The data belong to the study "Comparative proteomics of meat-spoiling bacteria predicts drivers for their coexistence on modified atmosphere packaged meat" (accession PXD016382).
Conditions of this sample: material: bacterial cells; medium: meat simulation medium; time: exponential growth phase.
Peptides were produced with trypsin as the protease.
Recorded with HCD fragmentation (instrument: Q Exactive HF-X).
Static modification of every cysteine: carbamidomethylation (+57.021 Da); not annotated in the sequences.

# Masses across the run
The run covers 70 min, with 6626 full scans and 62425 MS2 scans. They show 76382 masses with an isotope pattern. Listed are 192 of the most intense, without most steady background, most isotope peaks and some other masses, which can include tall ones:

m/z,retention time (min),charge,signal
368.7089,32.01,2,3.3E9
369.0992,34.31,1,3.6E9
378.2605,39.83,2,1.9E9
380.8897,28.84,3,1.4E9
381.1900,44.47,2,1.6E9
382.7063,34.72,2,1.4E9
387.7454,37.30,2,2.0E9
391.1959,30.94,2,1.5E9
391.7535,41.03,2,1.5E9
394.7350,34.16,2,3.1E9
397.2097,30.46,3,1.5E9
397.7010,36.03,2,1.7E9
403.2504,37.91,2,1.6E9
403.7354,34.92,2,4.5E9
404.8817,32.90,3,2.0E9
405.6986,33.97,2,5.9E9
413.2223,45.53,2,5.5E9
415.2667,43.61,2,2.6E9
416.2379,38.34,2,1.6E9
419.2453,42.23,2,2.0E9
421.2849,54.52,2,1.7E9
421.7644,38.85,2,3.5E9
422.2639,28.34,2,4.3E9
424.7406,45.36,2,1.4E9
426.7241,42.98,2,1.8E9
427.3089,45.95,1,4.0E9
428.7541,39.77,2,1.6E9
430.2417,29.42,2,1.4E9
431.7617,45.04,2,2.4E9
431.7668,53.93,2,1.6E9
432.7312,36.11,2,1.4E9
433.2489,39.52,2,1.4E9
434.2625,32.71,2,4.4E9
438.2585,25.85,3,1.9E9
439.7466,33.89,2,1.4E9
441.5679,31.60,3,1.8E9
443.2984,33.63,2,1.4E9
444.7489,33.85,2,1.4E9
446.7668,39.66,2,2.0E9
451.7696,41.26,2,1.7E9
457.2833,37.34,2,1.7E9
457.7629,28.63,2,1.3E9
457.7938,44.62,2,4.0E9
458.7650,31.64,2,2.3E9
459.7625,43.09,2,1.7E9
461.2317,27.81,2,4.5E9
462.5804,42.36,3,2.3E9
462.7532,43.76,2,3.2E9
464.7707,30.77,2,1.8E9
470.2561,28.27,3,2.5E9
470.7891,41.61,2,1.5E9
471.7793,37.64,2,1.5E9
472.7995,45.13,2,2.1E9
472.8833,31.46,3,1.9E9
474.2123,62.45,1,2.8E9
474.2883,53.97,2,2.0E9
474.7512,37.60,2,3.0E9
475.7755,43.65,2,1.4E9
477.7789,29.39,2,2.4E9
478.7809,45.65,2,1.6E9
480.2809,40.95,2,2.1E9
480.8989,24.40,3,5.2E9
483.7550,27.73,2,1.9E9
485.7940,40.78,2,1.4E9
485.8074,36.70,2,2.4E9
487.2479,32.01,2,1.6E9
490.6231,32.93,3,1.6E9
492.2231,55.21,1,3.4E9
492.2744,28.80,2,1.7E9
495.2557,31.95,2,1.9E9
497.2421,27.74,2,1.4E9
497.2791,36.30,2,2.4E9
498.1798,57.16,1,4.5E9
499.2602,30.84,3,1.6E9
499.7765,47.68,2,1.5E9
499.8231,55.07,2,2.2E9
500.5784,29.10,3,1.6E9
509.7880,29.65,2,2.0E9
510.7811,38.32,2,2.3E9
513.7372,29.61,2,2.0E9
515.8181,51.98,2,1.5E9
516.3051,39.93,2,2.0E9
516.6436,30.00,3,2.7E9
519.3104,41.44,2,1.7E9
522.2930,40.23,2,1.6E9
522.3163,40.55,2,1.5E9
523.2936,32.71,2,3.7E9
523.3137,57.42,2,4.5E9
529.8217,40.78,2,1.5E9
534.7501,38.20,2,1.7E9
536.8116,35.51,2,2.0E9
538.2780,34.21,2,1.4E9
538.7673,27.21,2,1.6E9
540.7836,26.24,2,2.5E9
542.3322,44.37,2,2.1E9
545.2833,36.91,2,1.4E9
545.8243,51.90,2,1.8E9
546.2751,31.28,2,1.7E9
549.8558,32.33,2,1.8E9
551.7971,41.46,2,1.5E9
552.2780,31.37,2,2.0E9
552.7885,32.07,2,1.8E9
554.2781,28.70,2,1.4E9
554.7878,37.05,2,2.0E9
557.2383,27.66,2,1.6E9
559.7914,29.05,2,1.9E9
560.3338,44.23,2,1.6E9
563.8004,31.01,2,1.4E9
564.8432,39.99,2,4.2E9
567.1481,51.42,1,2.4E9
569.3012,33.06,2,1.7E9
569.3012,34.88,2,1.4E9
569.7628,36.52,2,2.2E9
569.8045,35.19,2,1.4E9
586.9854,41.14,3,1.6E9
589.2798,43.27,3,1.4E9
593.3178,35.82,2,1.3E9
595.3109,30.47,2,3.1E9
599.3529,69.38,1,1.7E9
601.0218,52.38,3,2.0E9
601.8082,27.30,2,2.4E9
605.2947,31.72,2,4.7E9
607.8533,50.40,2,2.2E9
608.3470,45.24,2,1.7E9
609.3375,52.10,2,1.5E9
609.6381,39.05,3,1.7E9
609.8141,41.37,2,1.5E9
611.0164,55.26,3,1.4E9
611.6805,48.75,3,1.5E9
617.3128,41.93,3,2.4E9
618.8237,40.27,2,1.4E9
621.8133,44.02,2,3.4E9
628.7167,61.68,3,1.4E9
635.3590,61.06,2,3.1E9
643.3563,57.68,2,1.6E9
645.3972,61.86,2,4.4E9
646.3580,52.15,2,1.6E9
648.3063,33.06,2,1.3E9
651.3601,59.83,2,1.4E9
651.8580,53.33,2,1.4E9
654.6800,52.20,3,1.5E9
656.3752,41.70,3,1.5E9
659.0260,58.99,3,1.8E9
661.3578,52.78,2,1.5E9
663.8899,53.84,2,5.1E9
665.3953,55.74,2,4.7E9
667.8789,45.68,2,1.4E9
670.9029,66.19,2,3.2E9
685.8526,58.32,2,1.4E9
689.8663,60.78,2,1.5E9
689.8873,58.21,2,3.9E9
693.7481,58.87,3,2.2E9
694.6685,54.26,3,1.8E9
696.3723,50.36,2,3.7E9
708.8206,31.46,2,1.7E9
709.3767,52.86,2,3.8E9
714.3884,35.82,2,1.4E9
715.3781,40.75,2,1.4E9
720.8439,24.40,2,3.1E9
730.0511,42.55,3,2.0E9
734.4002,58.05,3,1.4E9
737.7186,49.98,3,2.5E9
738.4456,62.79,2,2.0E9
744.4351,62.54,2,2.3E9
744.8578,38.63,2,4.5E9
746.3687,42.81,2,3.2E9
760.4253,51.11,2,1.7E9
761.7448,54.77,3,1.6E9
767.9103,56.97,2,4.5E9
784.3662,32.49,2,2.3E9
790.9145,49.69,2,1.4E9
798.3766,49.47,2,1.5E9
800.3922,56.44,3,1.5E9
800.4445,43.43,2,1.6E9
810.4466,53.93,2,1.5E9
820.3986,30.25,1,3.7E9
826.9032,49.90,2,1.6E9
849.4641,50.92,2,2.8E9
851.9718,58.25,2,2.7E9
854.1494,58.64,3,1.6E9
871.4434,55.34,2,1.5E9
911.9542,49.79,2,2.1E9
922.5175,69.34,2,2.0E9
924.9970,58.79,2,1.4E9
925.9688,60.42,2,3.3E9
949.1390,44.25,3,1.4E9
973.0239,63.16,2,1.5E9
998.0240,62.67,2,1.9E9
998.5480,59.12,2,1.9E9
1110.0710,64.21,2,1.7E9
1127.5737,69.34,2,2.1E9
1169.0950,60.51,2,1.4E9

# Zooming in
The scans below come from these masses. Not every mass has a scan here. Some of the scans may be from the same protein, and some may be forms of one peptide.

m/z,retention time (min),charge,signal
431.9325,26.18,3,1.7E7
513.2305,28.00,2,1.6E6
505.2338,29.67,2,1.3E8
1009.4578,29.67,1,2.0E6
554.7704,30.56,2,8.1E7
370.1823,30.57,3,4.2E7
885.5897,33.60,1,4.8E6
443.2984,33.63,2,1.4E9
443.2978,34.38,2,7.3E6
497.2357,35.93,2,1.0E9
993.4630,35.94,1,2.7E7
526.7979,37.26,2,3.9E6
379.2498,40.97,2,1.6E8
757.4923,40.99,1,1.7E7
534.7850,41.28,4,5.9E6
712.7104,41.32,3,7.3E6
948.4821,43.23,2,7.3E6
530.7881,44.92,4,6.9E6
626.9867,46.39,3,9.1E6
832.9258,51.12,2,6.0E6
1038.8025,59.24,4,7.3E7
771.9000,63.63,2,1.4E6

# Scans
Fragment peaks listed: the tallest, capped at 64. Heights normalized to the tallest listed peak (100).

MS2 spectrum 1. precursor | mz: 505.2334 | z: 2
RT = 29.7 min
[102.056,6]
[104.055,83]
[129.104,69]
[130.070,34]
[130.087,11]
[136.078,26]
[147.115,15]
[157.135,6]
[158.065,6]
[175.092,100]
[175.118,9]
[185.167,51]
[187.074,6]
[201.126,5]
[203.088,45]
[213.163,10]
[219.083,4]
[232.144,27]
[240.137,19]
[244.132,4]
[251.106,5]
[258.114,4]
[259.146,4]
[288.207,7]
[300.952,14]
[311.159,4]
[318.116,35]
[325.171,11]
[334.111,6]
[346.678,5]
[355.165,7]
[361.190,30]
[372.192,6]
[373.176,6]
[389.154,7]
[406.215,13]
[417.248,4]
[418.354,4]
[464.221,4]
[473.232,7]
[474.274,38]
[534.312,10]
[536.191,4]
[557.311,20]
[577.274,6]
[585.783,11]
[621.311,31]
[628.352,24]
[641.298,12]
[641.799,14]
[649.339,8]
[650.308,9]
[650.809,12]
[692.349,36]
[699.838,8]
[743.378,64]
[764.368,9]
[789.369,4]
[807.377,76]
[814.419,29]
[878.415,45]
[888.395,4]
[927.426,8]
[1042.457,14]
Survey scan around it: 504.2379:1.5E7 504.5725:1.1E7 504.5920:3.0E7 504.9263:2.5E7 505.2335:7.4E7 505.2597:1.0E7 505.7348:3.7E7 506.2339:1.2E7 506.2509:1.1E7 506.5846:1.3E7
Fragment ions:
232.144 y(2)
361.190 y(3)
474.274 y(4)
621.311 y(5)
311.159 y(5)(2+)
692.349 y(6)
346.678 y(6)(2+)
807.377 y(7)
878.415 y(8)
203.088 b(2)
318.116 b(3)
389.154 b(4)
536.191 b(5)
557.311 y(5)-CH4SO
628.352 y(6)-CH4SO
743.378 y(7)-CH4SO
789.369 y(7)-H2O
814.419 y(8)-CH4SO
175.092 a(2)
473.232 p-CH4SO(2+)
187.074 internal AD
219.083 internal AM[Oxidation]
258.114 internal ADA
334.111 internal DAM[Oxidation]
102.056 immonium E
104.055 immonium M
Peptide candidates:
- MADAM[Oxidation]IEGR - 0.99

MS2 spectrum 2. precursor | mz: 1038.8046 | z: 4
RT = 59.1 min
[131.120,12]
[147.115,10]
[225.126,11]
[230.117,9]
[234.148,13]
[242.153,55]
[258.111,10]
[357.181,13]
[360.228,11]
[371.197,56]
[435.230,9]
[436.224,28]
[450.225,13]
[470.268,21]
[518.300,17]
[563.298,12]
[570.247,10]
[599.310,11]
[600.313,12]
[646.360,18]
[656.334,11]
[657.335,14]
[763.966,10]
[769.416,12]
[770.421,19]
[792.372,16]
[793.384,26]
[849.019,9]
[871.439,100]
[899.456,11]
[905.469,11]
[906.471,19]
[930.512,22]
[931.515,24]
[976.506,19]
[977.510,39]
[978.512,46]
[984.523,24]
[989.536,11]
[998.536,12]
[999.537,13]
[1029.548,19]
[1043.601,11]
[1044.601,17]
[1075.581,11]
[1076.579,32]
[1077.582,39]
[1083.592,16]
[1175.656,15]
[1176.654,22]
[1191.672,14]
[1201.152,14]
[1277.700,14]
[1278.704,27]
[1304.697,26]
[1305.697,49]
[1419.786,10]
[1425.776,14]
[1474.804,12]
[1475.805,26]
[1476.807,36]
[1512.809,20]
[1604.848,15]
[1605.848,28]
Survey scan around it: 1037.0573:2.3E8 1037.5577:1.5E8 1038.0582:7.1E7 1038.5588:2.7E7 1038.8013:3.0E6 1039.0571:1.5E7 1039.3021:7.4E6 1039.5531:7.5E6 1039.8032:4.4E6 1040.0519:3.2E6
Fragment ions:
871.439 y(8)
436.224 y(8)(2+)
984.523 y(9)
1083.592 y(10)
770.421 y(14)(2+)
763.966 b(14)(2+)
849.019 b(16)(2+)
1201.152 b(22)(2+)
Peptide candidates:
- IAVQEAHKLNIPIVGIVDTNCDPDEIDVVIPANDDAIR - 0.60

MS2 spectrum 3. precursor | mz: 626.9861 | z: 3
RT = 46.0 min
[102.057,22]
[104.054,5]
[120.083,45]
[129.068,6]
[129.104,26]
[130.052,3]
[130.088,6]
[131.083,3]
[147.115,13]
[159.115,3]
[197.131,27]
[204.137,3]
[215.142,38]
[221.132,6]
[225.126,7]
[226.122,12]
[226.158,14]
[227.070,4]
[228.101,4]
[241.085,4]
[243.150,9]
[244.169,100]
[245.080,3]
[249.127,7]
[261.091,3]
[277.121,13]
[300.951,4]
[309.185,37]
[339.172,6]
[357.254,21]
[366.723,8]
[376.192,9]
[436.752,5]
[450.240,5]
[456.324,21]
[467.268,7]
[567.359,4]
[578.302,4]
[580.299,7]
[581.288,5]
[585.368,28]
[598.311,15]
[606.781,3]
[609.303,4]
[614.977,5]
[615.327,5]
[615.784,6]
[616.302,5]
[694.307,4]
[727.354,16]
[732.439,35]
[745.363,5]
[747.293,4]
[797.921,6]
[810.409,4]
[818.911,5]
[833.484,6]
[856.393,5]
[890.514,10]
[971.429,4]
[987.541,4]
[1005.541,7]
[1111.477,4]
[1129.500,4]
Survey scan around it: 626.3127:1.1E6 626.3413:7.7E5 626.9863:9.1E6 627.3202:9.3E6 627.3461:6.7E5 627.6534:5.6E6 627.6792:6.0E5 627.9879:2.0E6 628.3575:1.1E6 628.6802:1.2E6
Fragment ions:
147.115 y(1)
244.169 y(2)
357.254 y(3)
456.324 y(4)
585.368 y(5)
732.439 y(6)
366.723 y(6)(2+)
833.484 y(7)
890.514 y(8)
1005.541 y(9)
818.911 y(14)(2+)
745.363 b(6)
129.104 y(1)-H2O
130.088 y(1)-NH3
226.158 y(2)-H2O
567.359 y(5)-H2O
436.752 y(8)-H2O(2+)
225.126 b(2)-H2O
339.172 b(3)-H2O
467.268 b(4)-H2O
598.311 b(5)-H2O
727.354 b(6)-H2O
856.393 b(7)-H2O
971.429 b(8)-H2O
1129.500 b(10)-H2O
102.057 a(1)
215.142 a(2)
221.132 internal TF-CO
227.070 internal ED-H2O
243.150 internal NK
245.080 internal ED
249.127 internal TF
277.121 internal FE
376.192 internal FEV
104.054 immonium M
120.083 immonium F
Peptide candidates:
- EINKMEEDGTFEVLPK - 0.99

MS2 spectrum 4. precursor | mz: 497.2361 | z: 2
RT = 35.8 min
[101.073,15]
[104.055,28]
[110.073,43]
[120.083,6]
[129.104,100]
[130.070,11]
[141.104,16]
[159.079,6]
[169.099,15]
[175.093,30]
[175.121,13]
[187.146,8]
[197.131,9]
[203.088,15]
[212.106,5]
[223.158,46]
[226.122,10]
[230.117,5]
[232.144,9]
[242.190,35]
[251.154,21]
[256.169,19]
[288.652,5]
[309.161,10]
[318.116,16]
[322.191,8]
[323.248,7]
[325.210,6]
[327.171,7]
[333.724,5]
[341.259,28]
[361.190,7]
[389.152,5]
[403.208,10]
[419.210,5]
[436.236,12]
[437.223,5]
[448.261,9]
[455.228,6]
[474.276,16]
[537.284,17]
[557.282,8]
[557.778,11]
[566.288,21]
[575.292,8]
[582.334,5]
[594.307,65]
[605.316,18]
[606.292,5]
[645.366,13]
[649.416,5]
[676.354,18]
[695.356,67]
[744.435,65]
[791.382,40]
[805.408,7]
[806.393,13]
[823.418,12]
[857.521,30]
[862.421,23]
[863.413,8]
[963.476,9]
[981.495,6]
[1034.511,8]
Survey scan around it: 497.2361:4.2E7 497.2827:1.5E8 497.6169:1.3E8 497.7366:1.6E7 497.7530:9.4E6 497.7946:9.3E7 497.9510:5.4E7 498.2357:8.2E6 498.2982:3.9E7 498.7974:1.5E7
Relative to scan 1, the neutral mass is about 15.99 Da lighter. The peaks in common include that scan's b(2), b(3), b(4), y(2), y(3) and y(4). Moved by the same mass: scan 1's y(5) to 605.316, y(6) to 676.354, y(7) to 791.382, y(8) to 862.421.
Fragment ions:
175.121 y(1)
232.144 y(2)
361.190 y(3)
474.276 y(4)
605.316 y(5)
676.354 y(6)
791.382 y(7)
862.421 y(8)
203.088 b(2)
318.116 b(3)
389.152 b(4)
175.093 a(2)
104.055 immonium M
Peptide candidates:
- MADAMIEGR - 0.99

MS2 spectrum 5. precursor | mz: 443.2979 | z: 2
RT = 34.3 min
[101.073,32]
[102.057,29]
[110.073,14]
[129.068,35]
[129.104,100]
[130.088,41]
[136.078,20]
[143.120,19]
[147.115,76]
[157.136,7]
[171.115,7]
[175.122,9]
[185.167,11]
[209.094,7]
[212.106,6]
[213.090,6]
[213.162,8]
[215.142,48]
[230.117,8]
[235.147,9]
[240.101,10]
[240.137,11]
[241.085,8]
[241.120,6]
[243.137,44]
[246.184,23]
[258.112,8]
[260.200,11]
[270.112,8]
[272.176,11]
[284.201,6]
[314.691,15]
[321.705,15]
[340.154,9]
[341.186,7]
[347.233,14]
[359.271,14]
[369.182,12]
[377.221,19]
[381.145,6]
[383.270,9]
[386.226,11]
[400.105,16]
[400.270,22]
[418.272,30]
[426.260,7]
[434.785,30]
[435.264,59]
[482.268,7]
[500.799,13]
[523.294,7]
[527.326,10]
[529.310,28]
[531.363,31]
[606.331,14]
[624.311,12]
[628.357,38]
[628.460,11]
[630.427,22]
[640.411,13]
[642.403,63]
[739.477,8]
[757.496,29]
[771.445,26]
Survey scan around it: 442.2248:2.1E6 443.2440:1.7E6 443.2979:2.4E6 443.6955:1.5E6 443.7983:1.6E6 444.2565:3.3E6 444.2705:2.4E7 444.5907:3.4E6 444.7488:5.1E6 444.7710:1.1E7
Fragment ions:
147.115 y(1)
246.184 y(2)
359.271 y(3)
757.496 y(7)
527.326 b(5)
640.411 b(6)
739.477 b(7)
129.104 y(1)-H2O
130.088 y(1)-NH3
240.137 b(2)-H2O
241.120 b(2)-NH3
434.785 p-NH3(2+)
284.201 internal GIL
383.270 internal VGIL
102.057 immonium E
Peptide candidates:
- KEVGILVK - 0.98

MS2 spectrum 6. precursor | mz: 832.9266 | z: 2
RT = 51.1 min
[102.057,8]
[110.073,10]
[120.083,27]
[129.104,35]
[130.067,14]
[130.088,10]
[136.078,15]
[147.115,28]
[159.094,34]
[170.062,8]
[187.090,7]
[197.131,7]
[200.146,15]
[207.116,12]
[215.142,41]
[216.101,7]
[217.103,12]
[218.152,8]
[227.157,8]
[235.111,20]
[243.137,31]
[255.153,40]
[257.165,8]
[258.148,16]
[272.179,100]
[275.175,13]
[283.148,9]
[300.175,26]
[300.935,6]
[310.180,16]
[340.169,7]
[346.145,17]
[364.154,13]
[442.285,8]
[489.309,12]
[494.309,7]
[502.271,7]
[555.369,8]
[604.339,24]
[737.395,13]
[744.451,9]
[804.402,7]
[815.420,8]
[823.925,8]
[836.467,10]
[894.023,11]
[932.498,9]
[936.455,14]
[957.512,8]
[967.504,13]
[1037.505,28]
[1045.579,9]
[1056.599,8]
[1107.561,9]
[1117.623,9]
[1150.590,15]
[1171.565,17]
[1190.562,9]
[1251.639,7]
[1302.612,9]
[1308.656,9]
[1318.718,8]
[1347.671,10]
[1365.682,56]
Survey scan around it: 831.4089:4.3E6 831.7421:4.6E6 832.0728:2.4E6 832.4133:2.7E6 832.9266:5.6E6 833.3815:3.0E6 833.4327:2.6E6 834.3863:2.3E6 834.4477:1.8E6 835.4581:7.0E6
Fragment ions:
147.115 y(1)
275.175 y(2)
489.309 y(4)
604.339 y(5)
936.455 y(7)
1037.505 y(8)
1150.590 y(9)
1251.639 y(10)
1308.656 y(11)
1365.682 y(12)
300.175 b(2)
129.104 y(1)-H2O
130.088 y(1)-NH3
257.165 y(2)-H2O
258.148 y(2)-NH3
804.402 y(6)-H2O
1347.671 y(12)-H2O
272.179 a(2)
823.925 p-H2O(2+)
197.131 internal TL-H2O
215.142 internal TL
216.101 internal TN
159.094 immonium W
Peptide candidates:
- WLGGTLTNW[Dioxidation]DTIQK - 0.90

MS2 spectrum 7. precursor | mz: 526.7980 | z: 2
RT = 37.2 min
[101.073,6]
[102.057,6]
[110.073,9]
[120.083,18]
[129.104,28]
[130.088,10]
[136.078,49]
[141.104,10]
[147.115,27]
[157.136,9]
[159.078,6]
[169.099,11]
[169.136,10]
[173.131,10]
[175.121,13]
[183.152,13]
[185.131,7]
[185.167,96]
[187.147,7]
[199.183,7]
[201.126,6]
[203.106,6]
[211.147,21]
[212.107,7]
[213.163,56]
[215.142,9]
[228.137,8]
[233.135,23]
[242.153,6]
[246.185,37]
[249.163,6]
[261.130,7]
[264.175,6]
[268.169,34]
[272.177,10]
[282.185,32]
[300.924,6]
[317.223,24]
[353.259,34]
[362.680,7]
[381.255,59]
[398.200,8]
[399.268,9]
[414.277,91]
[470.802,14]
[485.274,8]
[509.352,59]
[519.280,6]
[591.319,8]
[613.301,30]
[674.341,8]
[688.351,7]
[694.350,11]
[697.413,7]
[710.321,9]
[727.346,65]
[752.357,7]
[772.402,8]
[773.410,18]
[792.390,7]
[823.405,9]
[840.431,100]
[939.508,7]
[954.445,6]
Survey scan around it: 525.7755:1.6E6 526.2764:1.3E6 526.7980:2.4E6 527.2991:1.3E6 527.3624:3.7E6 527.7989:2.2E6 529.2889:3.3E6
Fragment ions:
175.121 y(1)
613.301 y(5)
727.346 y(6)
840.431 y(7)
939.508 y(8)
213.163 b(2)
710.321 y(6)-NH3
823.405 y(7)-NH3
185.167 a(2)
136.078 immonium Y
Peptide candidates:
- LVINSSTYR - 0.98

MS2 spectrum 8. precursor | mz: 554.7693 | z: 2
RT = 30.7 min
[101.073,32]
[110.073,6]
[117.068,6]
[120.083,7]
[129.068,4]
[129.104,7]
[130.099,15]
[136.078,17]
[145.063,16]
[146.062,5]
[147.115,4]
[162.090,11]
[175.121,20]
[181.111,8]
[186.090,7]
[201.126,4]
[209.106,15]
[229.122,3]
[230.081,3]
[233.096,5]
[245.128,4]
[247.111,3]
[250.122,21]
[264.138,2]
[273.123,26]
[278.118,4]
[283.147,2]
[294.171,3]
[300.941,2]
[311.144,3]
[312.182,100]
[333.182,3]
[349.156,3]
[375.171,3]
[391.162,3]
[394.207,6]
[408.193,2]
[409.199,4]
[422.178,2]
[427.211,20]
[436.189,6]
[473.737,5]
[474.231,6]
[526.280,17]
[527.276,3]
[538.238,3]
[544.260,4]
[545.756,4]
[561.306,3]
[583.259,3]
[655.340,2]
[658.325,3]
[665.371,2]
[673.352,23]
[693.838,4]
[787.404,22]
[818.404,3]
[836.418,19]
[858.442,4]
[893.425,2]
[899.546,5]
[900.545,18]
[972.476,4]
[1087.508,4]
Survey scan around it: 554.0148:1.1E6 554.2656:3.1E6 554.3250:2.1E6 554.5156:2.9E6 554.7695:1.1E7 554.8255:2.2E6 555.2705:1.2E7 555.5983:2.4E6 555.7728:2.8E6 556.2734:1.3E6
Fragment ions:
175.121 y(1)
312.182 y(2)
427.211 y(3)
526.280 y(4)
673.352 y(5)
836.418 y(6)
145.063 b(2)
273.123 b(3)
436.189 b(4)
583.259 b(5)
294.171 y(2)-H2O
409.199 y(3)-H2O
474.231 y(7)-NH3(2+)
117.068 a(2)
245.128 a(3)
408.193 a(4)
186.090 internal GQ
283.147 internal YF-CO
311.144 internal YF
349.156 internal GQY
101.073 immonium Q
110.073 immonium H
120.083 immonium F
136.078 immonium Y
Peptide candidates:
- SGQYFVN[Deamidated]HR - 0.99

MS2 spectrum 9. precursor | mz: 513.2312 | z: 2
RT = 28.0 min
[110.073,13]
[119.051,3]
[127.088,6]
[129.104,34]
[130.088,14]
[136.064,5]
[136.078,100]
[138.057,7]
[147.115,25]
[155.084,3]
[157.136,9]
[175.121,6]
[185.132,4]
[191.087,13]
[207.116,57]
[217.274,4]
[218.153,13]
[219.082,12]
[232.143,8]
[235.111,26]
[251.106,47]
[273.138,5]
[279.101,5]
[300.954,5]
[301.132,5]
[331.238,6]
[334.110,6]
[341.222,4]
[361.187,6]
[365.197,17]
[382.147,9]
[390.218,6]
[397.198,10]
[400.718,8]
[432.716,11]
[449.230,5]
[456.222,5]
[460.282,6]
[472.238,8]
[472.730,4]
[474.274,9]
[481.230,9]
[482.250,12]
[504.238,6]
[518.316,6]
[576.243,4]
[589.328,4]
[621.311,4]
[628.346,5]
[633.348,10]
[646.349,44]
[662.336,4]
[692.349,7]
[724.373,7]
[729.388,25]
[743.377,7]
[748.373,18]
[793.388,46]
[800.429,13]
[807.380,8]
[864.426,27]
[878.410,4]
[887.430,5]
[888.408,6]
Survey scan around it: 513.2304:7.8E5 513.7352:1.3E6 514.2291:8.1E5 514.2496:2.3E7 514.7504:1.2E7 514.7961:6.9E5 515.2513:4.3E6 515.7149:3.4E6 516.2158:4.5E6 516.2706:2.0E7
Relative to scan 1, this peptide measures about 16.00 Da heavier. The peaks in common include that scan's y(2), y(3), y(4), y(5), y(6), y(7) and y(8). Moved by the same mass: that scan's b(2) to 219.082, b(3) to 334.110.
Fragment ions:
175.121 y(1)
232.143 y(2)
361.187 y(3)
474.274 y(4)
621.311 y(5)
692.349 y(6)
807.380 y(7)
878.410 y(8)
219.082 b(2)
334.110 b(3)
628.346 y(6)-CH4SO
743.377 y(7)-CH4SO
155.084 b(2)-CH4SO
191.087 a(2)
481.230 p-CH4SO(2+)
Peptide candidates:
- M[Oxidation]ADAM[Oxidation]IEGR - 0.90

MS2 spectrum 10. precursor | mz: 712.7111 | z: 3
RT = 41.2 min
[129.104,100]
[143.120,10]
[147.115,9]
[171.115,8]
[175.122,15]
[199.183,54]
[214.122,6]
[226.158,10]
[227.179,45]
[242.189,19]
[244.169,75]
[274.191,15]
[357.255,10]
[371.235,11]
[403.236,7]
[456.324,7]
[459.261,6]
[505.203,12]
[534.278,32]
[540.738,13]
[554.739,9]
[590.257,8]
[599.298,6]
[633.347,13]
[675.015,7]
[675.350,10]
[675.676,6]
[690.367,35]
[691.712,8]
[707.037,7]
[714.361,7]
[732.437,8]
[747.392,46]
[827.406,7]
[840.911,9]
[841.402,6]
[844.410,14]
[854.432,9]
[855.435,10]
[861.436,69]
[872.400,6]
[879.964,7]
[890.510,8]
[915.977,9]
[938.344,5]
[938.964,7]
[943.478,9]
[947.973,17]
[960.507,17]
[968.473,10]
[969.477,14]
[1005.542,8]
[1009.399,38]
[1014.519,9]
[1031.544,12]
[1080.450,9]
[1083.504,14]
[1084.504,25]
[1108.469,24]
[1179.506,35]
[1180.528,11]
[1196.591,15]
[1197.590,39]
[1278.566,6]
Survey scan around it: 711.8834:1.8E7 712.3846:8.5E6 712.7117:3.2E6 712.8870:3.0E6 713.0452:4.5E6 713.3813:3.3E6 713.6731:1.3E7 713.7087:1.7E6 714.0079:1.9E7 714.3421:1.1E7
Compared with scan 3, the neutral mass is about 257.17 Da heavier. Shared peaks include scan 3's y(1), y(2), y(3), y(4), y(6), y(8) and y(9).
Fragment ions:
147.115 y(1)
244.169 y(2)
357.255 y(3)
456.324 y(4)
732.437 y(6)
890.510 y(8)
1005.542 y(9)
947.973 y(16)(2+)
675.015 y(17)(3+)
242.189 b(2)
371.235 b(3)
840.911 b(14)(2+)
129.104 y(1)-H2O
226.158 y(2)-H2O
915.977 y(16)-CH4SO(2+)
938.964 y(16)-H2O(2+)
707.037 p-NH3(3+)
675.350 y(17)(3+)+i
Peptide candidates:
- LKEINKM[Oxidation]EEDGTFEVLPK - 0.99
Probably mixed in: TDNPEHEDAVAVNGGVMEVR/3 at m/z 713.67, with y(1) 175.122, y(2) 274.191, y(3) 403.236, y(4) 534.278, y(5) 633.347, y(6) 690.367, y(7) 747.392, y(8) 861.436, y(9) 960.507, b(9) 1009.399, y(10) 1031.544, b(10) 1108.469, b(11) 1179.506

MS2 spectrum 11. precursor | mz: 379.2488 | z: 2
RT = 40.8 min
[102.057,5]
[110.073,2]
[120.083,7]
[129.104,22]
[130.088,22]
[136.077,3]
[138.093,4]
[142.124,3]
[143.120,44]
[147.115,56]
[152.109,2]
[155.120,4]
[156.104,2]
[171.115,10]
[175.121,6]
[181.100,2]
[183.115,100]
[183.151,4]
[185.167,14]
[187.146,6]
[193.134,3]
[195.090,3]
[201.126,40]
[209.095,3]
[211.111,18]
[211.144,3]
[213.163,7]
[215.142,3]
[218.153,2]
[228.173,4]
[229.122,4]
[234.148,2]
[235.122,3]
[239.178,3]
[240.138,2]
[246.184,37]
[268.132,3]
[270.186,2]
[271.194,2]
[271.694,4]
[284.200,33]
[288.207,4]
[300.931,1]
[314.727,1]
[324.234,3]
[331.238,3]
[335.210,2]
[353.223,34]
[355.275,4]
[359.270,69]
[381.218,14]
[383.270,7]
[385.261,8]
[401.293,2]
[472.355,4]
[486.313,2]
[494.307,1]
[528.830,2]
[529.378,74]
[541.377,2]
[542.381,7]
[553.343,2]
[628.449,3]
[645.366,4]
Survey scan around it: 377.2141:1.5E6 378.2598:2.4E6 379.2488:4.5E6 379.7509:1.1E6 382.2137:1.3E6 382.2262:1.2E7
Relative to scan 5, this peptide measures about 128.10 Da lighter. Recurring here: that scan's y(1), y(2) and y(3).
Fragment ions:
147.115 y(1)
246.184 y(2)
359.270 y(3)
472.355 y(4)
529.378 y(5)
628.449 y(6)
314.727 y(6)(2+)
229.122 b(2)
129.104 y(1)-H2O
130.088 y(1)-NH3
228.173 y(2)-H2O
211.111 b(2)-H2O
268.132 b(3)-H2O
381.218 b(4)-H2O
494.307 b(5)-H2O
102.057 a(1)
201.126 a(2)
143.120 internal GI-CO
171.115 internal GI
185.167 internal LV-CO
213.163 internal LV
270.186 internal VGI
284.200 internal GIL
383.270 internal VGIL
Peptide candidates:
- EVGILVK - 0.98

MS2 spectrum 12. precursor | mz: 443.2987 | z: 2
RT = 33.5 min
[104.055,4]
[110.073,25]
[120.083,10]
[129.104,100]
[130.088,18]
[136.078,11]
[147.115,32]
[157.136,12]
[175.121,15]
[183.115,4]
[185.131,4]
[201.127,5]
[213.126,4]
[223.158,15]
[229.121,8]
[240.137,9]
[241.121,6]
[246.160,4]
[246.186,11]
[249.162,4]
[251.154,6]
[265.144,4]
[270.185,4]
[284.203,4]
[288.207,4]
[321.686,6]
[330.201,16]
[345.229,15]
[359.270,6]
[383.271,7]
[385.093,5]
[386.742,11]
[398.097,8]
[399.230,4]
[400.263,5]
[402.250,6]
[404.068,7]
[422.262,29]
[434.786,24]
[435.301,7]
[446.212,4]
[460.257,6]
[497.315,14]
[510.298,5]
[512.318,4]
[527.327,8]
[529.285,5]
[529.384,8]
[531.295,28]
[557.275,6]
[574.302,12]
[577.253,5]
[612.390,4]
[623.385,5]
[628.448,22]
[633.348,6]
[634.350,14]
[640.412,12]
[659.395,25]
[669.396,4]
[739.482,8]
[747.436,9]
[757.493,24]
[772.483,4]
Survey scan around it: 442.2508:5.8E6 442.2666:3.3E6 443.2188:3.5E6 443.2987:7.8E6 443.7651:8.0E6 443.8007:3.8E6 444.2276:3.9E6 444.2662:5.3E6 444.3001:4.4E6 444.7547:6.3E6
Same precursor as scan 5. The peaks in common include that scan's b(5), b(6), b(7), y(1), y(2), y(3) and y(7).
Fragment ions:
147.115 y(1)
246.186 y(2)
359.270 y(3)
529.384 y(5)
628.448 y(6)
757.493 y(7)
527.327 b(5)
640.412 b(6)
739.482 b(7)
129.104 y(1)-H2O
130.088 y(1)-NH3
240.137 b(2)-H2O
241.121 b(2)-NH3
510.298 b(5)-NH3
623.385 b(6)-NH3
434.786 p-NH3(2+)
270.185 internal VGI
284.203 internal GIL
383.271 internal VGIL
399.230 internal EVGI
Peptide candidates:
- KEVGILVK - 0.99

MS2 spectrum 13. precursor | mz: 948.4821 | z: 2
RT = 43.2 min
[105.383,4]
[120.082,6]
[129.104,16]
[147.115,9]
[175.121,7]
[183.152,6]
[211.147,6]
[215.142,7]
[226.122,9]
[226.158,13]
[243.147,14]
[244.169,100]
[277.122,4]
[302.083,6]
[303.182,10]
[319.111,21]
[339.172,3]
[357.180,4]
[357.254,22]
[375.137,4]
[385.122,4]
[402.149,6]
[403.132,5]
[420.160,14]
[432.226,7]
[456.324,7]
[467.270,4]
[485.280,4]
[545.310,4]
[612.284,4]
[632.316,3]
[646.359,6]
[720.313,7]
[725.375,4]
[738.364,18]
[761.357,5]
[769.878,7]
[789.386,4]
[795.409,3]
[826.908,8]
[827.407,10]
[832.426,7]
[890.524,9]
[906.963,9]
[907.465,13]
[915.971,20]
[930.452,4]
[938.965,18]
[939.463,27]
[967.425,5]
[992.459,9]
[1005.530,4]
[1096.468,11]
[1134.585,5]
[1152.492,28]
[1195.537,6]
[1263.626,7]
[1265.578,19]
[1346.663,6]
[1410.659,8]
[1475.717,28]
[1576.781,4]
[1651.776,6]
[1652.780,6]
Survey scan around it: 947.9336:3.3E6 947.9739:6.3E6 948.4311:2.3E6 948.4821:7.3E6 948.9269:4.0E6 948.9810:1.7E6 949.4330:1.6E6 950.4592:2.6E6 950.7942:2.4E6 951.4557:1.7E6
Fragment ions:
147.115 y(1)
244.169 y(2)
357.254 y(3)
456.324 y(4)
1005.530 y(9)
1134.585 y(10)
1263.626 y(11)
1410.659 y(12)
769.878 y(13)(2+)
826.908 y(14)(2+)
357.180 b(3)
485.280 b(4)
632.316 b(5)
761.357 b(6)
720.313 b(12)(2+)
1651.776 b(14)
129.104 y(1)-H2O
226.158 y(2)-H2O
1346.663 y(12)-CH4SO
339.172 b(3)-H2O
467.270 b(4)-H2O
215.142 a(2)
915.971 p-CH4SO(2+)
938.965 p-H2O(2+)
939.463 p-NH3(2+)
183.152 internal LP-CO
211.147 internal LP
243.147 internal NK
277.122 internal FE
120.082 immonium F
827.407 y(14)(2+)+i
1652.780 b(14)+i
Peptide candidates:
- EINKM[Oxidation]EEDGTFEVLPK isolated at M+1 - 0.90

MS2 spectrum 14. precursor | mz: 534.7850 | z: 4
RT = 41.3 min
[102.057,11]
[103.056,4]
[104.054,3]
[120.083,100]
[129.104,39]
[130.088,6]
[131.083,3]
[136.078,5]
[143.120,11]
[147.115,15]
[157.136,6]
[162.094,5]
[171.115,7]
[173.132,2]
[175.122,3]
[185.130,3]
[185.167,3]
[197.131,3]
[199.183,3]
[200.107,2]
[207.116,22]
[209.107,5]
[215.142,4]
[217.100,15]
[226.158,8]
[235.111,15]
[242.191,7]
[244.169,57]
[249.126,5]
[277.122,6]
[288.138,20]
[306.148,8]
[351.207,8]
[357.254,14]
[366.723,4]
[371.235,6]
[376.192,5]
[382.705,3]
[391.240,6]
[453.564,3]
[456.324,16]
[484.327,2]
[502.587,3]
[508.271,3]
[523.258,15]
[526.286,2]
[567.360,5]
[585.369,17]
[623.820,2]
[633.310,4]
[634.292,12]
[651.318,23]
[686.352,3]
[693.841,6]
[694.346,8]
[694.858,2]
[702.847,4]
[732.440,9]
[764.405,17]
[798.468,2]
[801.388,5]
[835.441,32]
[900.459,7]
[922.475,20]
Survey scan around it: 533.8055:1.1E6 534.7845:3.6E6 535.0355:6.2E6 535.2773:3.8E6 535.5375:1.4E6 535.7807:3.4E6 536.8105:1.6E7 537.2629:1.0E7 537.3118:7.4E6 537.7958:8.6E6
Same neutral mass as scan 10, in a different charge state and at about the same time. Shared peaks include scan 10's b(2), b(3), y(1), y(2), y(3), y(4) and y(6).
Fragment ions:
147.115 y(1)
244.169 y(2)
357.254 y(3)
456.324 y(4)
585.369 y(5)
732.440 y(6)
366.723 y(6)(2+)
242.191 b(2)
371.235 b(3)
702.847 b(12)(2+)
129.104 y(1)-H2O
130.088 y(1)-NH3
226.158 y(2)-H2O
567.360 y(5)-H2O
693.841 b(12)-H2O(2+)
288.138 internal GTF-H2O
306.148 internal GTF
376.192 internal FEV
102.057 immonium E
104.054 immonium M
120.083 immonium F
694.346 b(12)-H2O(2+)+i
Peptide candidates:
- LKEINKM[Oxidation]EEDGTFEVLPK - 0.90

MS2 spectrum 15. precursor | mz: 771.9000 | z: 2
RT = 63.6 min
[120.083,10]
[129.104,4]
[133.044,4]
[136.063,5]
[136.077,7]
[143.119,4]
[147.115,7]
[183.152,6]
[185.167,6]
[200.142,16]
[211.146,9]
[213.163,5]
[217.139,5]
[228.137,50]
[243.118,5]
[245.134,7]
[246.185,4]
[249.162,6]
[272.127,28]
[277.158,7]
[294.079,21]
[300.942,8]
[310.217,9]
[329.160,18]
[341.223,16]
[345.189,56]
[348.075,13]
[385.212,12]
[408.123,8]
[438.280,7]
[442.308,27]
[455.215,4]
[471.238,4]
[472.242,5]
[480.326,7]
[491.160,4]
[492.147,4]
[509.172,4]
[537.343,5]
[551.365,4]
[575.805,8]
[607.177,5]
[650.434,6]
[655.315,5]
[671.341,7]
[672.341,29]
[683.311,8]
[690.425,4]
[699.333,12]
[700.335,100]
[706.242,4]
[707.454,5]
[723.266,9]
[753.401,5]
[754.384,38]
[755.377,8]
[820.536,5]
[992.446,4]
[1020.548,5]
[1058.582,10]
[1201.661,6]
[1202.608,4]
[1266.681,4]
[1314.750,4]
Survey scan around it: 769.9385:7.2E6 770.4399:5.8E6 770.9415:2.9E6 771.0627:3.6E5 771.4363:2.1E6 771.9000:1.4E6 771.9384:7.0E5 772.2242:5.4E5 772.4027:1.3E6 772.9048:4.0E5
Fragment ions:
294.079 y(2)
408.123 y(3)
509.172 y(4)
723.266 y(6)
992.446 y(9)
228.137 b(2)
341.223 b(3)
438.280 b(4)
551.365 b(5)
650.434 b(6)
707.454 b(7)
820.536 b(8)
491.160 y(4)-H2O
492.147 y(4)-NH3
607.177 y(5)-NH3
706.242 y(6)-NH3
690.425 b(7)-NH3
200.142 a(2)
310.217 internal PIV
385.212 internal GIVD
480.326 internal PIVGI
133.044 immonium C(cam)
Peptide candidates:
- LNIPIVGIVDTNCD - 0.90

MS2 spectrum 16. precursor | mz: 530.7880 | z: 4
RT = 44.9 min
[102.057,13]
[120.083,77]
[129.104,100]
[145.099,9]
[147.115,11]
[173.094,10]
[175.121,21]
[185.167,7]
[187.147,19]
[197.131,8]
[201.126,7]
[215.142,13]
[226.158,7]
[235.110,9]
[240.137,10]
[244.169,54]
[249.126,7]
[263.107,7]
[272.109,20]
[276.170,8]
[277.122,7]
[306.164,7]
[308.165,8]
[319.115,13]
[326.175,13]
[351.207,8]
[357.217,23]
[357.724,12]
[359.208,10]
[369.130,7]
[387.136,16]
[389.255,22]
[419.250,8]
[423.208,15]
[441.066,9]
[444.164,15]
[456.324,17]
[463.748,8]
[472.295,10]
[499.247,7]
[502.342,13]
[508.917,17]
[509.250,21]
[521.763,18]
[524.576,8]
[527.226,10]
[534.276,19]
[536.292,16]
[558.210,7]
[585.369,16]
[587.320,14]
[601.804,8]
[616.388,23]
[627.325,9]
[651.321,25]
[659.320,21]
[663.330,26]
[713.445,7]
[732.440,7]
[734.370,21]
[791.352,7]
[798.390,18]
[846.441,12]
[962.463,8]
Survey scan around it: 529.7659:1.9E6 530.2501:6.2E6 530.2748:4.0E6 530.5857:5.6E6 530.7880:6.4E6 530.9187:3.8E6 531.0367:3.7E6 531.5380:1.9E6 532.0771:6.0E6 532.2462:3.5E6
Relative to scan 14, the neutral mass is about 15.99 Da lighter. Recurring here: scan 14's y(1), y(2), y(4), y(5) and y(6).
Fragment ions:
147.115 y(1)
244.169 y(2)
456.324 y(4)
585.369 y(5)
732.440 y(6)
129.104 y(1)-H2O
226.158 y(2)-H2O
102.057 immonium E
120.083 immonium F
Peptide candidates:
- LKEINKMEEDGTFEVLPK - 0.90

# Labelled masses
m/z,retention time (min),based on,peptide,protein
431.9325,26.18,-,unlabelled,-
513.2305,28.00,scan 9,M[Oxidation]ADAM[Oxidation]IEGR,rpsB
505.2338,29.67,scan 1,MADAM[Oxidation]IEGR,rpsB
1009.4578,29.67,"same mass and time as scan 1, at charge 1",MADAM[Oxidation]IEGR,rpsB
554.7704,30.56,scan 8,SGQYFVN[Deamidated]HR,rpsB
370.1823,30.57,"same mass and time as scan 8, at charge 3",SGQYFVN[Deamidated]HR,rpsB
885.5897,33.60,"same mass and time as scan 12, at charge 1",KEVGILVK,rpsB
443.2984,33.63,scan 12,KEVGILVK,rpsB
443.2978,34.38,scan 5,KEVGILVK,rpsB
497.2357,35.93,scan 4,MADAMIEGR,rpsB
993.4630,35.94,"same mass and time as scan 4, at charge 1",MADAMIEGR,rpsB
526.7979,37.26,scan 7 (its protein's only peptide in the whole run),LVINSSTYR,DUF3781 domain-containing protein (A0AAW9JM89) (rests on one peptide)
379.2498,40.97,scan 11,EVGILVK,rpsB
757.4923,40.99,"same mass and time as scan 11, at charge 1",EVGILVK,rpsB
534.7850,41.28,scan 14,LKEINKM[Oxidation]EEDGTFEVLPK,rpsB
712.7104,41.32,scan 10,LKEINKM[Oxidation]EEDGTFEVLPK,rpsB
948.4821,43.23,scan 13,EINKM[Oxidation]EEDGTFEVLPK isolated at M+1,rpsB
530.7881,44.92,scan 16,LKEINKMEEDGTFEVLPK,rpsB
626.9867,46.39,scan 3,EINKMEEDGTFEVLPK,rpsB
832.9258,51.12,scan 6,WLGGTLTNW[Dioxidation]DTIQK,rpsB
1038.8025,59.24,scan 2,IAVQEAHKLNIPIVGIVDTNCDPDEIDVVIPANDDAIR (uncertain),"rpsB, if the peptide is right"
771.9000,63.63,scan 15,LNIPIVGIVDTNCD,rpsB

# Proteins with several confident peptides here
- Scans 1, 3, 4, 5, 6, 8, 9, 10, 11, 12, 13, 14, 15 and 16: 8 peptides of Small ribosomal subunit protein uS2 (rpsB, A0AAW9K438). These scans cover residues 87-109, 114-139, 179-192 and 217-225 of its 264 residues. Scan 2 may belong here too.